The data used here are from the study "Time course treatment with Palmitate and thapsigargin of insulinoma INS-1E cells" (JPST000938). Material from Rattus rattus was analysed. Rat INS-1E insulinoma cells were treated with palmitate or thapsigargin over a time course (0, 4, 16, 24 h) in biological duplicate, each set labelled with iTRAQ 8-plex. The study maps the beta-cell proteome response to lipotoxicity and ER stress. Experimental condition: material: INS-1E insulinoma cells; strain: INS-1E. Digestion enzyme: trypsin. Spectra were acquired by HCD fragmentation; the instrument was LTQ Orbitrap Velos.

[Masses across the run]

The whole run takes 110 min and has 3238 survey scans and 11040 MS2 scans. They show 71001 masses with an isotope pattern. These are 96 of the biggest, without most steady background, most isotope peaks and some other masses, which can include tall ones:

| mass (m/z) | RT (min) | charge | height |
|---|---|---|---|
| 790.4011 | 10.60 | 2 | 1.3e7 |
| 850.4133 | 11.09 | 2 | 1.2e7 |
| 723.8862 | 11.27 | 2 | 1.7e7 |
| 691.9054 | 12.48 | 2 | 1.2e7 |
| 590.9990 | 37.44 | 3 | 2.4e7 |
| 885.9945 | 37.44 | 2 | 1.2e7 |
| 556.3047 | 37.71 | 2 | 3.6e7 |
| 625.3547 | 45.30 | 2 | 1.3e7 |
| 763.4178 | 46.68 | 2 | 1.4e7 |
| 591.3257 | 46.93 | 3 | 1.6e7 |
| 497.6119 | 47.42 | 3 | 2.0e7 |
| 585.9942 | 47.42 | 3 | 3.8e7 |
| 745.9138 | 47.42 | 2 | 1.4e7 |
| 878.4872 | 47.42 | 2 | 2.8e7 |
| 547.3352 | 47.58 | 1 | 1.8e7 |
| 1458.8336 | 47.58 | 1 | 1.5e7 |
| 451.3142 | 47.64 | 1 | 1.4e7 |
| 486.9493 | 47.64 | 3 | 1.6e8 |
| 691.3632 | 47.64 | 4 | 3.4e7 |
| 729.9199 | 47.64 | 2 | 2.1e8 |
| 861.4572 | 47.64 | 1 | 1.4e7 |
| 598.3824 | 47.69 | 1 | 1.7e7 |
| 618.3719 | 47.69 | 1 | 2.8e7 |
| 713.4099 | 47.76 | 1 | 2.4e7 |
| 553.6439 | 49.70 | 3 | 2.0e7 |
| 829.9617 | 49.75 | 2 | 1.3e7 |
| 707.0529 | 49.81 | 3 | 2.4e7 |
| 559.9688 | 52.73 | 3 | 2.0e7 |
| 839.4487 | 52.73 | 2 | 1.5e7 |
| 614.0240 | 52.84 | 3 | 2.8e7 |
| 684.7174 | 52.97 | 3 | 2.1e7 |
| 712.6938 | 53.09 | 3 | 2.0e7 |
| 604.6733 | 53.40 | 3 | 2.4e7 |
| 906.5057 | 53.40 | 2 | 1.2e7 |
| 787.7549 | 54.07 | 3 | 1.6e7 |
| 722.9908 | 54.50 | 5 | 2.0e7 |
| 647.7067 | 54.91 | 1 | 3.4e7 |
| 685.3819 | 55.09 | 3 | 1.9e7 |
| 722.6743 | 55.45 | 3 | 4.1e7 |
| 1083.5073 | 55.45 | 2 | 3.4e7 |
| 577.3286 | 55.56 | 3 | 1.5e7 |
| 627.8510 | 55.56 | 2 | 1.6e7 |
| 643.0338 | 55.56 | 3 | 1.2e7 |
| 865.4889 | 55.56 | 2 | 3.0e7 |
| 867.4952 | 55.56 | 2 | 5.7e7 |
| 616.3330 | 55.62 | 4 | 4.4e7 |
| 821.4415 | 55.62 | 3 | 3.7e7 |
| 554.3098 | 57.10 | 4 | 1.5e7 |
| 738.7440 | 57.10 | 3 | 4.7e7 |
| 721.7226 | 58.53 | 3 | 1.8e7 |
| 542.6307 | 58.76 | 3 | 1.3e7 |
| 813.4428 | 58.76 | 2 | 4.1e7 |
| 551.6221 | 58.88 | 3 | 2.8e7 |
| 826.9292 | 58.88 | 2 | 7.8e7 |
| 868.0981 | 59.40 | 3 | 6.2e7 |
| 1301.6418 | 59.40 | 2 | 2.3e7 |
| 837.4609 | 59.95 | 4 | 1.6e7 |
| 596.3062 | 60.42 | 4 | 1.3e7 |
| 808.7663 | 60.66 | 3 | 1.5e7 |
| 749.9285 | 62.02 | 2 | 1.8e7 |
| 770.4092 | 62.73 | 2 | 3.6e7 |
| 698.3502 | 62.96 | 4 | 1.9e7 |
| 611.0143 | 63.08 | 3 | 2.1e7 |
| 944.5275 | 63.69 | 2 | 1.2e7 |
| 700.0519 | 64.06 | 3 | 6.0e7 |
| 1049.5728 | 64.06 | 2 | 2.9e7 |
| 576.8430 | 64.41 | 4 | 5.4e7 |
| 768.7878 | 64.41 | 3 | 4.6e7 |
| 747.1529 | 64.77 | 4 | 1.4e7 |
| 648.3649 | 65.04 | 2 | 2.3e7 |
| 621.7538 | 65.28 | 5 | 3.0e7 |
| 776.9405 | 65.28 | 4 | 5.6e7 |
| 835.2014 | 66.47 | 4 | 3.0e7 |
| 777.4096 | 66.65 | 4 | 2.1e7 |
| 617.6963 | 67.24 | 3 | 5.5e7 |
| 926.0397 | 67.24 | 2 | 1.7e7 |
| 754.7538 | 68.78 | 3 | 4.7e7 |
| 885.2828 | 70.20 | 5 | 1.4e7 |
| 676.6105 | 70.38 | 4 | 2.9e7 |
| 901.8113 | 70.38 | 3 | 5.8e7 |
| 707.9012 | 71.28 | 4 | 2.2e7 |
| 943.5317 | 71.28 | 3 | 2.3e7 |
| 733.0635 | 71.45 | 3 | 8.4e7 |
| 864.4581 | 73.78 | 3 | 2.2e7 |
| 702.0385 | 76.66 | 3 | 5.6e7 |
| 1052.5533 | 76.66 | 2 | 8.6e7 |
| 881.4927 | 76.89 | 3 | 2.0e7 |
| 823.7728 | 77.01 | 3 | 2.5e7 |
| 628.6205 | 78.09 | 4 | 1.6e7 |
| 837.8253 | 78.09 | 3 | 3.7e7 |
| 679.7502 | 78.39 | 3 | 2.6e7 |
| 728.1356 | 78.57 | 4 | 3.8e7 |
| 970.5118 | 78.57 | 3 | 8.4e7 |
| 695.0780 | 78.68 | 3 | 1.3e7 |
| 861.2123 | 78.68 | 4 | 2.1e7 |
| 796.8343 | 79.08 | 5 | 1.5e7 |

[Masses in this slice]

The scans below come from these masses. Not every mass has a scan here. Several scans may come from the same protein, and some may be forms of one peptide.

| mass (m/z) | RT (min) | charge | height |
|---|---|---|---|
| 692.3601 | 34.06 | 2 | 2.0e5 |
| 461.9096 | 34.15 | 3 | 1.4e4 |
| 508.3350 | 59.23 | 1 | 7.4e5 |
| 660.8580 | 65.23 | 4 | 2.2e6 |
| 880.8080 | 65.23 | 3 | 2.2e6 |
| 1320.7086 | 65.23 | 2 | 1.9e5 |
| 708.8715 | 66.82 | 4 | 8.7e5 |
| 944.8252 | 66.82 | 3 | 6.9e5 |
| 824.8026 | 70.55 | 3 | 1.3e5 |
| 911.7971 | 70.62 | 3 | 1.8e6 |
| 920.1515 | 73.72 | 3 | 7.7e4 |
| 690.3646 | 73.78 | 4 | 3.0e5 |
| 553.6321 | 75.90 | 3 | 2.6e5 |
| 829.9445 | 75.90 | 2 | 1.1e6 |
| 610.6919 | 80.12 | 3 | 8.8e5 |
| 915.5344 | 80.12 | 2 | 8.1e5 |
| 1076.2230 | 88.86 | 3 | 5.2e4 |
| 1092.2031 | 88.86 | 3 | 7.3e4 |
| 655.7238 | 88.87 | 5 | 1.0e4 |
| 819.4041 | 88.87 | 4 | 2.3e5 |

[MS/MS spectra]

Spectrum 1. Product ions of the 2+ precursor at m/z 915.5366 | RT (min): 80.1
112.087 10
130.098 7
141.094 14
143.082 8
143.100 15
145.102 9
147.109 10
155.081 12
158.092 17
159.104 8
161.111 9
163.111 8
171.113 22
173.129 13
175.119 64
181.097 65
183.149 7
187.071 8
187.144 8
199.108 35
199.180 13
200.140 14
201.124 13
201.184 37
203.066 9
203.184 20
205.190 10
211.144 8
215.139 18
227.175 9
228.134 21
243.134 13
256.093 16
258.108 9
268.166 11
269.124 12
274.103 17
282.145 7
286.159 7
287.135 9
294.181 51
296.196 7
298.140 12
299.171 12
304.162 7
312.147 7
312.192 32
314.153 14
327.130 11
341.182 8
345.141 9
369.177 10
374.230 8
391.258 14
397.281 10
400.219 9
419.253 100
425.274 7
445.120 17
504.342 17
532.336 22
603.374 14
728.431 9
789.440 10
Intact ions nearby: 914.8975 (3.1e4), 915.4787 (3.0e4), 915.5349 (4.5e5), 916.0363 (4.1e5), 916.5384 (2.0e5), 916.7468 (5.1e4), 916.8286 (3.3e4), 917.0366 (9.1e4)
Best candidate: (+304.21)-NLAADSLLPTLLER
Match confidence: 0.99
Interpreted peaks: y(1) at 175.12, y(2) at 304.16, y(6) at 728.43, b(1) at 419.25, b(2) at 532.34, b(3) at 603.37, b(5) at 789.44, y(1)-17 at 158.09, y(2)-17 at 287.14, y(3)-17 at 400.22, a(1) at 391.26, a(2) at 504.34, ADS-18 internal at 256.09, AAD internal at 258.11, ADS internal at 274.10, LPT-18 internal at 294.18, LPT internal at 312.19, AADS internal at 345.14, LLPT internal at 425.27, imm. R-17 at 112.09

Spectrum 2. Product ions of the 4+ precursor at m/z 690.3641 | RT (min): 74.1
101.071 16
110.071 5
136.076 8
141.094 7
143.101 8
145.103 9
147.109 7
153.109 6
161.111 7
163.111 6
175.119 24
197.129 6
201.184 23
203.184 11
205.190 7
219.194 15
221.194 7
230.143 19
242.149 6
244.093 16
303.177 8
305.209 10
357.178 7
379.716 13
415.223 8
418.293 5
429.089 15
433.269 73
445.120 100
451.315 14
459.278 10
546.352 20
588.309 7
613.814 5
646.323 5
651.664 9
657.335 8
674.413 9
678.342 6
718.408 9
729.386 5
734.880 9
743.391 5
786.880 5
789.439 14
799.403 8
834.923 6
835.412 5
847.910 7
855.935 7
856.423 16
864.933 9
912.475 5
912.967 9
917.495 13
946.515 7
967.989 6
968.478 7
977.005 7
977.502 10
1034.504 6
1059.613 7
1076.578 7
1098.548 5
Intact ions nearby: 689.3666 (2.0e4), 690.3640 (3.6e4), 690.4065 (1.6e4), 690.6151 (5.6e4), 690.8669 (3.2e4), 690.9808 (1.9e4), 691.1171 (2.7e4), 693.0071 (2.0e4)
Best candidate: (+304.21)-QIQDQLNELEERAEALDRQR
Match confidence: 0.99
Interpreted peaks: y(1) at 175.12, y(2) at 303.18, y(3) at 459.28, y(3)^2+ at 230.14, y(6)^2+ at 379.72, y(10)^3+ at 415.22, y(12)^2+ at 743.39, y(14)^2+ at 864.93, y(16)^3+ at 657.34, b(1) at 433.27, b(2) at 546.35, b(3) at 674.41, b(4) at 789.44, b(5) at 917.50, y(10)-17^2+ at 613.81, y(11)-17^2+ at 678.34, y(12)-17^2+ at 734.88, y(13)-17^2+ at 799.40, y(14)-18^2+ at 855.94, y(14)-17^2+ at 856.42, y(15)-18^2+ at 912.48, y(15)-17^2+ at 912.97, y(17)-17^2+ at 1034.50, IQ internal at 242.15, QD internal at 244.09, IQD internal at 357.18, imm. Q at 101.07, cleaved tag at 305.21

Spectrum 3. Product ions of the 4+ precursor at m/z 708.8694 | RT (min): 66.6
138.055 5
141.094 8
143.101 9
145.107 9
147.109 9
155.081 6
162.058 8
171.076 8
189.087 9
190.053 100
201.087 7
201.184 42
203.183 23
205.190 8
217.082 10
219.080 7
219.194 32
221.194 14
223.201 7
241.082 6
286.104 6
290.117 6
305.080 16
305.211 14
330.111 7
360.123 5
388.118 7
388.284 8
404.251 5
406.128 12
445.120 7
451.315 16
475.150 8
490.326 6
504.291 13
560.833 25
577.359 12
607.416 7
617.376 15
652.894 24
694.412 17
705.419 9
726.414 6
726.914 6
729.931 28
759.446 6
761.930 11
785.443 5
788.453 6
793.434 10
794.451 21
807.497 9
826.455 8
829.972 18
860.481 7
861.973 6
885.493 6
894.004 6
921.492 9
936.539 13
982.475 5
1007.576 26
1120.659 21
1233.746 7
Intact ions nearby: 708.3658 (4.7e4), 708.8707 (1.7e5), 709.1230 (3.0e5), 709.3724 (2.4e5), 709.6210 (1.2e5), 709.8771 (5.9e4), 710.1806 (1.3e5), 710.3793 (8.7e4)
Best candidate: (+42.01)-M(+15.99)DTSGK(+304.21)QAEAM(+15.99)ALLAEAERK(+304.21)
Match confidence: 0.99
Interpreted peaks: y(1) at 451.32, y(2) at 607.42, y(4) at 807.50, y(4)^2+ at 404.25, y(5) at 936.54, y(6) at 1007.58, y(6)^2+ at 504.29, y(7) at 1120.66, y(7)^2+ at 560.83, y(8) at 1233.75, y(8)^2+ at 617.38, y(9)^2+ at 652.89, y(10)^2+ at 726.41, y(11)^2+ at 761.93, y(12)^2+ at 826.46, y(13)^2+ at 861.97, b(1) at 190.05, b(2) at 305.08, b(3) at 406.13, b(6) at 982.48, y(10)-64^2+ at 694.41, y(11)-64^2+ at 729.93, y(12)-64^2+ at 794.45, y(13)-64^2+ at 829.97, b(2)-64 at 241.08, b(3)-18 at 388.12, b(4)-18 at 475.15, a(1) at 162.06, TS-18 internal at 171.08, TS internal at 189.09, AE internal at 201.09, DT internal at 217.08, AM(+15.99) internal at 219.08, AM(+15.99)A internal at 290.12, GK(+304.21) internal at 490.33, SGK(+304.21) internal at 577.36, SGK(+304.21)Q internal at 705.42, cleaved tag at 305.21, y(10)^2+ iso1 at 726.91

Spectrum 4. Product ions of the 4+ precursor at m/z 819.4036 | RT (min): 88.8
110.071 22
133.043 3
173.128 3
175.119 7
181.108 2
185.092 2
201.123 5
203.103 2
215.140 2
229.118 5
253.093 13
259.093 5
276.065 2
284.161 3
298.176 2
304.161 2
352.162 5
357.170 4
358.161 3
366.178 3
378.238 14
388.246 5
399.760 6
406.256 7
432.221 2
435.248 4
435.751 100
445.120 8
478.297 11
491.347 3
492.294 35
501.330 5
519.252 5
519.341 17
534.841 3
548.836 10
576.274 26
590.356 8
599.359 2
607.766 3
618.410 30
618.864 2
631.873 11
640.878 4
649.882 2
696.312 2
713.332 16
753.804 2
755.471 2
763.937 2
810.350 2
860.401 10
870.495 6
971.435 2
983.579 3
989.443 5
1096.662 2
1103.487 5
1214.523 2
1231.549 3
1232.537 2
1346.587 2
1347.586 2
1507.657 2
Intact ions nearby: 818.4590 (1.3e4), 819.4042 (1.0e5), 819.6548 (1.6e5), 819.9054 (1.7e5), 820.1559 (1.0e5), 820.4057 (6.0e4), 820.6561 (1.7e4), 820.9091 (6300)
Best candidate: (+304.21)-TIVHDLLTTVEELC(+57.02)DQNEFHGSQER
Match confidence: 0.99
Interpreted peaks: y(1) at 175.12, y(2) at 304.16, y(3) at 432.22, y(4) at 519.25, y(5) at 576.27, y(6) at 713.33, y(6)^2+ at 357.17, y(7) at 860.40, y(8) at 989.44, y(9) at 1103.49, y(10) at 1231.55, y(11) at 1346.59, y(12)^2+ at 753.80, y(13)^2+ at 810.35, b(1) at 406.26, b(2) at 519.34, b(3) at 618.41, b(4) at 755.47, b(4)^2+ at 378.24, b(5) at 870.50, b(5)^2+ at 435.75, b(6) at 983.58, b(6)^2+ at 492.29, b(7) at 1096.66, b(7)^2+ at 548.84, b(8)^2+ at 599.36, b(9)^2+ at 649.88, b(11)^2+ at 763.94, y(6)-17 at 696.31, y(8)-18 at 971.44, y(10)-17 at 1214.52, y(10)-17^2+ at 607.77, b(2)-18 at 501.33, b(8)-18^2+ at 590.36, b(9)-18^2+ at 640.88, a(2) at 491.35, TV-28 internal at 173.13, TT-18 internal at 185.09, TV internal at 201.12, TT internal at 203.10, LT internal at 215.14, DL internal at 229.12, HD internal at 253.09, EE internal at 259.09, C(+57.02)D internal at 276.07, VHD internal at 352.16, VEE internal at 358.16, HDL internal at 366.18, imm. H at 110.07, imm. C(cam) at 133.04, y(10) iso1 at 1232.54, y(11) iso1 at 1347.59

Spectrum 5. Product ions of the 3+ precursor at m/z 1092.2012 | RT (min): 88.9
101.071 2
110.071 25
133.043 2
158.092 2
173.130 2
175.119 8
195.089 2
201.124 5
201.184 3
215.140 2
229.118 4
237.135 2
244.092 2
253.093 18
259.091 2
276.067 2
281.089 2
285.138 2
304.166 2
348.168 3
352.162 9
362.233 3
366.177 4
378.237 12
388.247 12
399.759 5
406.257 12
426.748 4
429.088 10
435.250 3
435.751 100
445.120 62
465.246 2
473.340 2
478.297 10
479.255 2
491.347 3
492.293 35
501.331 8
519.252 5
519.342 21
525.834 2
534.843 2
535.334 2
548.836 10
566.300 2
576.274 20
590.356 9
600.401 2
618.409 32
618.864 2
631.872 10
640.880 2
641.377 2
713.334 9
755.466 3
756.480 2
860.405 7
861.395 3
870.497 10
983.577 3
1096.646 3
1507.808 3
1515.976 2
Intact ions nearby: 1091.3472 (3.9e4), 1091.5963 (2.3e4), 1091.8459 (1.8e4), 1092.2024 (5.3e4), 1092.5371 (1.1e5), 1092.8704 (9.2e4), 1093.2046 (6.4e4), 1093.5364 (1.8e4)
Same neutral mass as scan 4, at another charge and at about the same time. The peaks in common include scan 4's b(7), b(7)^2+, y(1), y(2), y(4), y(5), y(6) and y(7).
Best candidate: (+304.21)-TIVHDLLTTVEELC(+57.02)DQNEFHGSQER
Match confidence: 0.99
Interpreted peaks: y(1) at 175.12, y(2) at 304.17, y(4) at 519.25, y(5) at 576.27, y(6) at 713.33, y(7) at 860.41, b(1) at 406.26, b(2) at 519.34, b(3) at 618.41, b(4) at 755.47, b(4)^2+ at 378.24, b(5) at 870.50, b(5)^2+ at 435.75, b(6) at 983.58, b(6)^2+ at 492.29, b(7) at 1096.65, b(7)^2+ at 548.84, y(1)-17 at 158.09, y(6)-18^2+ at 348.17, b(2)-18 at 501.33, b(3)-18 at 600.40, b(5)-18^2+ at 426.75, b(8)-18^2+ at 590.36, b(9)-18^2+ at 640.88, a(2) at 491.35, TV-28 internal at 173.13, HG internal at 195.09, TV internal at 201.12, LT internal at 215.14, DL internal at 229.12, VH internal at 237.14, DQ internal at 244.09, HD internal at 253.09, EE internal at 259.09, C(+57.02)D internal at 276.07, FH internal at 285.14, VHD internal at 352.16, HDL internal at 366.18, IVHD internal at 465.25, HDLL internal at 479.26, imm. Q at 101.07, imm. H at 110.07, imm. C(cam) at 133.04, b(9)-18^2+ iso1 at 641.38, b(4) iso1 at 756.48, y(7) iso1 at 861.40

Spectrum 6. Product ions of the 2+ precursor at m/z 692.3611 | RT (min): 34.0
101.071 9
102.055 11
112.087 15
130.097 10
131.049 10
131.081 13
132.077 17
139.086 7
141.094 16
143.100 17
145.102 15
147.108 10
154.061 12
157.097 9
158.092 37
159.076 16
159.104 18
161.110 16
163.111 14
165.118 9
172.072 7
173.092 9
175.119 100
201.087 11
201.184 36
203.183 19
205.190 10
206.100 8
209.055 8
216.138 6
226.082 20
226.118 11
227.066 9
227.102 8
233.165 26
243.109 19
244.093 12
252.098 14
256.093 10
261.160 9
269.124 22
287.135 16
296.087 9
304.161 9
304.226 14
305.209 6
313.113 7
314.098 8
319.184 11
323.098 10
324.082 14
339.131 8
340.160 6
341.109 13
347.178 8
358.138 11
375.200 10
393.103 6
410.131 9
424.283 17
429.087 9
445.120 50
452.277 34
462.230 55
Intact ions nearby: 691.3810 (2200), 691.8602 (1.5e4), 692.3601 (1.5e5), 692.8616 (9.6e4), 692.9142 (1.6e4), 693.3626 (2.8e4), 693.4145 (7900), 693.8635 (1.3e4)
Best candidate: (+304.21)-FINQDSAER
Match confidence: 0.99
Interpreted peaks: y(1) at 175.12, y(2) at 304.16, y(3) at 375.20, y(4) at 462.23, b(1) at 452.28, y(1)-17 at 158.09, y(2)-17 at 287.14, a(1) at 424.28, NQD internal at 358.14, imm. Q at 101.07, imm. E at 102.06, imm. R-17 at 112.09, cleaved tag at 305.21

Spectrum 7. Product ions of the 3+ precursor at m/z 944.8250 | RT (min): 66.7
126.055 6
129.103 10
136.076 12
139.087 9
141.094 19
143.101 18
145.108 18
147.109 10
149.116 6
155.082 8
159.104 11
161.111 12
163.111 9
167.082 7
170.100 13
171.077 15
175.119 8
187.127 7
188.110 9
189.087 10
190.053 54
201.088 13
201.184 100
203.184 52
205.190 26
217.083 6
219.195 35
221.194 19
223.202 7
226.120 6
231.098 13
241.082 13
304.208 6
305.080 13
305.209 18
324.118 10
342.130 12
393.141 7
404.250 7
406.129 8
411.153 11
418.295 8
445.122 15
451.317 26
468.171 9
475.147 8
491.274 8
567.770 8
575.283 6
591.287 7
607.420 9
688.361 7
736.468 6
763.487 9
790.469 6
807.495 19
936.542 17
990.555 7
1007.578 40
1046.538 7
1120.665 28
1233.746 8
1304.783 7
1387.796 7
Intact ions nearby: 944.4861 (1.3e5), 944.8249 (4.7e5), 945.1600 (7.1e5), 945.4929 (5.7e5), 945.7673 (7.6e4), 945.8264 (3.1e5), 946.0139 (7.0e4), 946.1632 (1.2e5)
Same neutral mass as scan 3, in a different charge state and at about the same time. The peaks in common include that scan's y(1), y(2), y(4), y(4)^2+, y(5), y(6), y(7) and y(8).
Best candidate: (+42.01)-M(+15.99)DTSGK(+304.21)QAEAM(+15.99)ALLAEAERK(+304.21)
Match confidence: 0.99
Interpreted peaks: y(1) at 451.32, y(2) at 607.42, y(3) at 736.47, y(4) at 807.50, y(4)^2+ at 404.25, y(5) at 936.54, y(6) at 1007.58, y(7) at 1120.67, y(8) at 1233.75, y(9) at 1304.78, b(1) at 190.05, b(2) at 305.08, b(3) at 406.13, b(8)^2+ at 591.29, y(4)-17 at 790.47, y(6)-17 at 990.56, b(2)-64 at 241.08, b(3)-64 at 342.13, b(4)-18 at 475.15, b(7)-64 at 1046.54, cleaved tag at 305.21

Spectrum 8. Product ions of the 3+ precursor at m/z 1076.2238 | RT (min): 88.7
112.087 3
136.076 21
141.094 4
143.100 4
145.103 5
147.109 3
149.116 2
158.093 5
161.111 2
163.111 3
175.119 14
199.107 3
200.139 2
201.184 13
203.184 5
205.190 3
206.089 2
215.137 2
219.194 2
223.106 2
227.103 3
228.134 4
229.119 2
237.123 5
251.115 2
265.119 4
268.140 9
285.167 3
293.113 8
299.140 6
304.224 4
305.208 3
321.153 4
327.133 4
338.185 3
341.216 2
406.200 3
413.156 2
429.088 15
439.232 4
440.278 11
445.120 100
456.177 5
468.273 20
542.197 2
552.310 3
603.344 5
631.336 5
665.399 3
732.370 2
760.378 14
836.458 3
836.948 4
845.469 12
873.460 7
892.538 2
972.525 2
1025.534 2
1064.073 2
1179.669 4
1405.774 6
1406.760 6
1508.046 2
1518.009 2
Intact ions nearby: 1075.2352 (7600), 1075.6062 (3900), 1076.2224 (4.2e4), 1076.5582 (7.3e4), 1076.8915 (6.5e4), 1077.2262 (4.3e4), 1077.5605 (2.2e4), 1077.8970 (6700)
Best candidate: (+304.21)-YYELVESYADQRPESSLLNLITYR
Match confidence: 0.99
Interpreted peaks: y(1) at 175.12, y(2) at 338.19, y(3) at 439.23, y(4) at 552.31, y(5) at 665.40, y(7) at 892.54, y(10) at 1179.67, y(12) at 1405.77, y(14)^2+ at 845.47, b(1) at 468.27, b(2) at 631.34, b(3) at 760.38, b(4) at 873.46, b(5) at 972.53, y(1)-17 at 158.09, y(2)-17 at 321.15, y(4)-17^2+ at 268.14, y(14)-18^2+ at 836.46, y(14)-17^2+ at 836.95, a(1) at 440.28, a(2) at 603.34, a(3) at 732.37, LLN internal at 341.22, YEL internal at 406.20, imm. R-17 at 112.09, imm. Y at 136.08, cleaved tag at 305.21, y(12) iso1 at 1406.76

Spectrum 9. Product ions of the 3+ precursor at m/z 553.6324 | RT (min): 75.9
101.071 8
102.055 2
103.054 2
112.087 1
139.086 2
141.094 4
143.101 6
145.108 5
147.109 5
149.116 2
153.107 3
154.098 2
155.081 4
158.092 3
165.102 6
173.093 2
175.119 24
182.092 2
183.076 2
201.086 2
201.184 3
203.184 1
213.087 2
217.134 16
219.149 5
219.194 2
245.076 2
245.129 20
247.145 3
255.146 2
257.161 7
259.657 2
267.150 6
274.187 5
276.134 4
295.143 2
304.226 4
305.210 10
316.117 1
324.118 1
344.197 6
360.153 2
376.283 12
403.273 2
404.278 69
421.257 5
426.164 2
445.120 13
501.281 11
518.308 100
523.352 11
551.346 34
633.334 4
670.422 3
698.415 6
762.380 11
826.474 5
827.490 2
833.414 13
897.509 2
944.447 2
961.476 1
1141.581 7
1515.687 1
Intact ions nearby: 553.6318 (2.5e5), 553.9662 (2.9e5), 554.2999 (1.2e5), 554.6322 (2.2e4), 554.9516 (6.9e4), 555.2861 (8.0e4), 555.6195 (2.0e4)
Best candidate: (+304.21)-VFFQAEDPFVR
Match confidence: 0.99
Interpreted peaks: y(1) at 175.12, y(2) at 274.19, y(3) at 421.26, y(4) at 518.31, y(4)^2+ at 259.66, y(5) at 633.33, y(6) at 762.38, y(7) at 833.41, y(8) at 961.48, b(1) at 404.28, b(2) at 551.35, b(3) at 698.42, b(4) at 826.47, b(5) at 897.51, b(7) at 1141.58, y(1)-17 at 158.09, y(2)-17 at 257.16, y(4)-17 at 501.28, y(8)-17 at 944.45, a(1) at 376.28, a(2) at 523.35, a(3) at 670.42, AE-28 internal at 173.09, AE-18 internal at 183.08, AE internal at 201.09, DP internal at 213.09, PF-28 internal at 217.13, FV-28 internal at 219.15, ED internal at 245.08, PF internal at 245.13, FV internal at 247.15, FF-28 internal at 267.15, FQ internal at 276.13, FF internal at 295.14, AED internal at 316.12, PFV internal at 344.20, DPF internal at 360.15, imm. Q at 101.07, imm. E at 102.06, imm. R-17 at 112.09, cleaved tag at 305.21, b(4) iso1 at 827.49

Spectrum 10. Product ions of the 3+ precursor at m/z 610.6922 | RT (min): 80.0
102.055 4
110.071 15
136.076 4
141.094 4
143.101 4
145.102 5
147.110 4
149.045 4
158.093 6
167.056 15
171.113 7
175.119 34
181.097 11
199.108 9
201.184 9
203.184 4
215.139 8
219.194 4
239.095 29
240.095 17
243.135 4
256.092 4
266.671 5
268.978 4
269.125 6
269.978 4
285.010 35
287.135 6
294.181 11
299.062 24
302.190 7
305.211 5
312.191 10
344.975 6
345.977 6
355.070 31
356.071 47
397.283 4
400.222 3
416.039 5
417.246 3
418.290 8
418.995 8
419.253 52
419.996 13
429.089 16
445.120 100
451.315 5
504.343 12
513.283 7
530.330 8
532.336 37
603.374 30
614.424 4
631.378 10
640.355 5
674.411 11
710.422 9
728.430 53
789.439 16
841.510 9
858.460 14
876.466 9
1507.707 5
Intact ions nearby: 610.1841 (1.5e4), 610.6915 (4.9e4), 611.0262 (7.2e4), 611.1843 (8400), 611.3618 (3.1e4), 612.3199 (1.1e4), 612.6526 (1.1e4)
The same neutral mass as scan 1, in a different charge state and at about the same time. Shared peaks include scan 1's b(1), b(2), b(3), b(5), y(1) and y(6).
Best candidate: (+304.21)-NLAADSLLPTLLER
Match confidence: 0.99
Interpreted peaks: y(1) at 175.12, y(3) at 417.25, y(4) at 530.33, y(5) at 631.38, y(6) at 728.43, y(7) at 841.51, b(1) at 419.25, b(2) at 532.34, b(3) at 603.37, b(4) at 674.41, b(5) at 789.44, b(6) at 876.47, y(1)-17 at 158.09, y(2)-17 at 287.14, y(3)-17 at 400.22, y(6)-18 at 710.42, b(6)-18 at 858.46, a(2) at 504.34, LPT-18 internal at 294.18, LPT internal at 312.19, imm. E at 102.06, cleaved tag at 305.21

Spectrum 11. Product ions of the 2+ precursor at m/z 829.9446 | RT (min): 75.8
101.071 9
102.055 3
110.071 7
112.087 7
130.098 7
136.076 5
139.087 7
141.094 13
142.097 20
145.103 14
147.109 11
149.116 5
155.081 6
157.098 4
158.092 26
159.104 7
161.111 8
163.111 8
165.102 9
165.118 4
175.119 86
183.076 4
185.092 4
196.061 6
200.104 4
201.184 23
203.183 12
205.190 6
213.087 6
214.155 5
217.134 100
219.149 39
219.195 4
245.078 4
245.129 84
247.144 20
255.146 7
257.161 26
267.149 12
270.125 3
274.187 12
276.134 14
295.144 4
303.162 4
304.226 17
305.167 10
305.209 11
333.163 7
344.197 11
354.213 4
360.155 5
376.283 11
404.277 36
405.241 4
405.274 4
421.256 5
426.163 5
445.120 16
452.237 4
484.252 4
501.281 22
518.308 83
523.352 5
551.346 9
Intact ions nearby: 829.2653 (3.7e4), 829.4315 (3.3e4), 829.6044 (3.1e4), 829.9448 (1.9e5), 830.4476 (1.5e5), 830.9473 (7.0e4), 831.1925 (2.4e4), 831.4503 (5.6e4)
The same neutral mass as scan 9, in a different charge state and at about the same time. Recurring here: that scan's b(1), b(2), y(1), y(2), y(3) and y(4).
Best candidate: (+304.21)-VFFQAEDPFVR
Match confidence: 0.99
Interpreted peaks: y(1) at 175.12, y(2) at 274.19, y(3) at 421.26, y(4) at 518.31, b(1) at 404.28, b(2) at 551.35, y(1)-17 at 158.09, y(2)-17 at 257.16, y(4)-17 at 501.28, a(1) at 376.28, a(2) at 523.35, PFV internal at 344.20, DPF internal at 360.16, imm. Q at 101.07, imm. E at 102.06, imm. R-17 at 112.09, cleaved tag at 305.21, b(1) iso1 at 405.27

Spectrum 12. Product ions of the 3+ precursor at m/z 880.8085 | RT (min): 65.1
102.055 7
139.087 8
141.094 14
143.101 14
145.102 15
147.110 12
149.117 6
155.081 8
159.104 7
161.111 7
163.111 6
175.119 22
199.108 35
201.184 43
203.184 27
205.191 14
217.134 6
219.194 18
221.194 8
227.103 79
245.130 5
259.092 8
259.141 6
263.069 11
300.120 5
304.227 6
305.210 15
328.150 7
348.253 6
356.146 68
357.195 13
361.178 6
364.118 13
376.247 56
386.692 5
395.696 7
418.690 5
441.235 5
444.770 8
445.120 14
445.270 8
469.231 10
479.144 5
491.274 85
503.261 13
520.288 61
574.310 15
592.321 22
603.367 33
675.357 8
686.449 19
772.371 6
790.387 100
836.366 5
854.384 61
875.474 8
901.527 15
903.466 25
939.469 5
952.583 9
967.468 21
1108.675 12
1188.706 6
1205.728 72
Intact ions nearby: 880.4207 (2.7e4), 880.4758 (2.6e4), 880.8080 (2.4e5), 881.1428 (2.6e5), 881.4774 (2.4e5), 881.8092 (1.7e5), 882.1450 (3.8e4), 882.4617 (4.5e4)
Best candidate: (+304.21)-ADTM(+15.99)DLPEELPGVK(+304.21)PFTR
Match confidence: 0.99
Interpreted peaks: y(1) at 175.12, y(4) at 520.29, y(5) at 952.58, y(7) at 1108.68, y(8) at 1205.73, y(8)^2+ at 603.37, b(1) at 376.25, b(2) at 491.27, b(3) at 592.32, b(5) at 854.38, b(6) at 967.47, y(2)-17 at 259.14, y(4)-17 at 503.26, y(8)-17 at 1188.71, b(3)-18 at 574.31, b(4)-64 at 675.36, b(5)-64 at 790.39, b(5)-18 at 836.37, b(6)-64 at 903.47, a(1) at 348.25, a(6) at 939.47, PG internal at 155.08, PE-28 internal at 199.11, PF-28 internal at 217.13, PE internal at 227.10, PF internal at 245.13, EE internal at 259.09, M(+15.99)D internal at 263.07, PEE internal at 356.15, DTM(+15.99) internal at 364.12, LPEE internal at 469.23, DTM(+15.99)D internal at 479.14, PGVK(+304.21) internal at 686.45, imm. E at 102.06, cleaved tag at 305.21

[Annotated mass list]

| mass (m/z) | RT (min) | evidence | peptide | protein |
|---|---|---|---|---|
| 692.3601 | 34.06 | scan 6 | (+304.21)-FINQDSAER | Marf1 |
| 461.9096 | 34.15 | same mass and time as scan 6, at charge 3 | (+304.21)-FINQDSAER | Marf1 |
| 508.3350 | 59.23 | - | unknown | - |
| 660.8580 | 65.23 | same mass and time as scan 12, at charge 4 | (+304.21)-ADTM(+15.99)DLPEELPGVK(+304.21)PFTR | Mmut |
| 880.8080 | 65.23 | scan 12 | (+304.21)-ADTM(+15.99)DLPEELPGVK(+304.21)PFTR | Mmut |
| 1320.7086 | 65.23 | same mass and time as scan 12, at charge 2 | (+304.21)-ADTM(+15.99)DLPEELPGVK(+304.21)PFTR | Mmut |
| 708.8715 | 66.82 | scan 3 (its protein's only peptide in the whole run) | (+42.01)-M(+15.99)DTSGK(+304.21)QAEAM(+15.99)ALLAEAERK(+304.21) | Napa (rests on one peptide) |
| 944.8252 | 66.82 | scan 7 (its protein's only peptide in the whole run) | (+42.01)-M(+15.99)DTSGK(+304.21)QAEAM(+15.99)ALLAEAERK(+304.21) | Napa (rests on one peptide) |
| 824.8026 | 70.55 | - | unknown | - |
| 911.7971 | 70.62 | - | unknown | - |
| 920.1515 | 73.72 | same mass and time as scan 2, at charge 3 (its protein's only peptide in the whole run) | (+304.21)-QIQDQLNELEERAEALDRQR | Rtf1 (rests on one peptide) |
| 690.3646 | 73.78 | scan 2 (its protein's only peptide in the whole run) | (+304.21)-QIQDQLNELEERAEALDRQR | Rtf1 (rests on one peptide) |
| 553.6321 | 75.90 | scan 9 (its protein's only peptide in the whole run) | (+304.21)-VFFQAEDPFVR | Abt1 (rests on one peptide) |
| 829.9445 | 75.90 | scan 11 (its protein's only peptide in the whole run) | (+304.21)-VFFQAEDPFVR | Abt1 (rests on one peptide) |
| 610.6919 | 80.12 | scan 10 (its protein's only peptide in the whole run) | (+304.21)-NLAADSLLPTLLER | Dock6 (rests on one peptide) |
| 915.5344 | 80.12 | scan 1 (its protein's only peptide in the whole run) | (+304.21)-NLAADSLLPTLLER | Dock6 (rests on one peptide) |
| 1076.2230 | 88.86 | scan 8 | (+304.21)-YYELVESYADQRPESSLLNLITYR | Tsc2 |
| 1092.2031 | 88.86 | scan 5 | (+304.21)-TIVHDLLTTVEELC(+57.02)DQNEFHGSQER | Tsc2 |
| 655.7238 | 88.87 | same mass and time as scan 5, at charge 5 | (+304.21)-TIVHDLLTTVEELC(+57.02)DQNEFHGSQER | Tsc2 |
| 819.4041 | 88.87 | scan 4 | (+304.21)-TIVHDLLTTVEELC(+57.02)DQNEFHGSQER | Tsc2 |

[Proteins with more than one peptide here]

- Scans 4, 5 and 8: 2 peptides of TSC complex subunit 2 (Tsc2, A0A0G2JSL4, Rattus norvegicus). These scans cover residues 462-510 of its 1888 residues.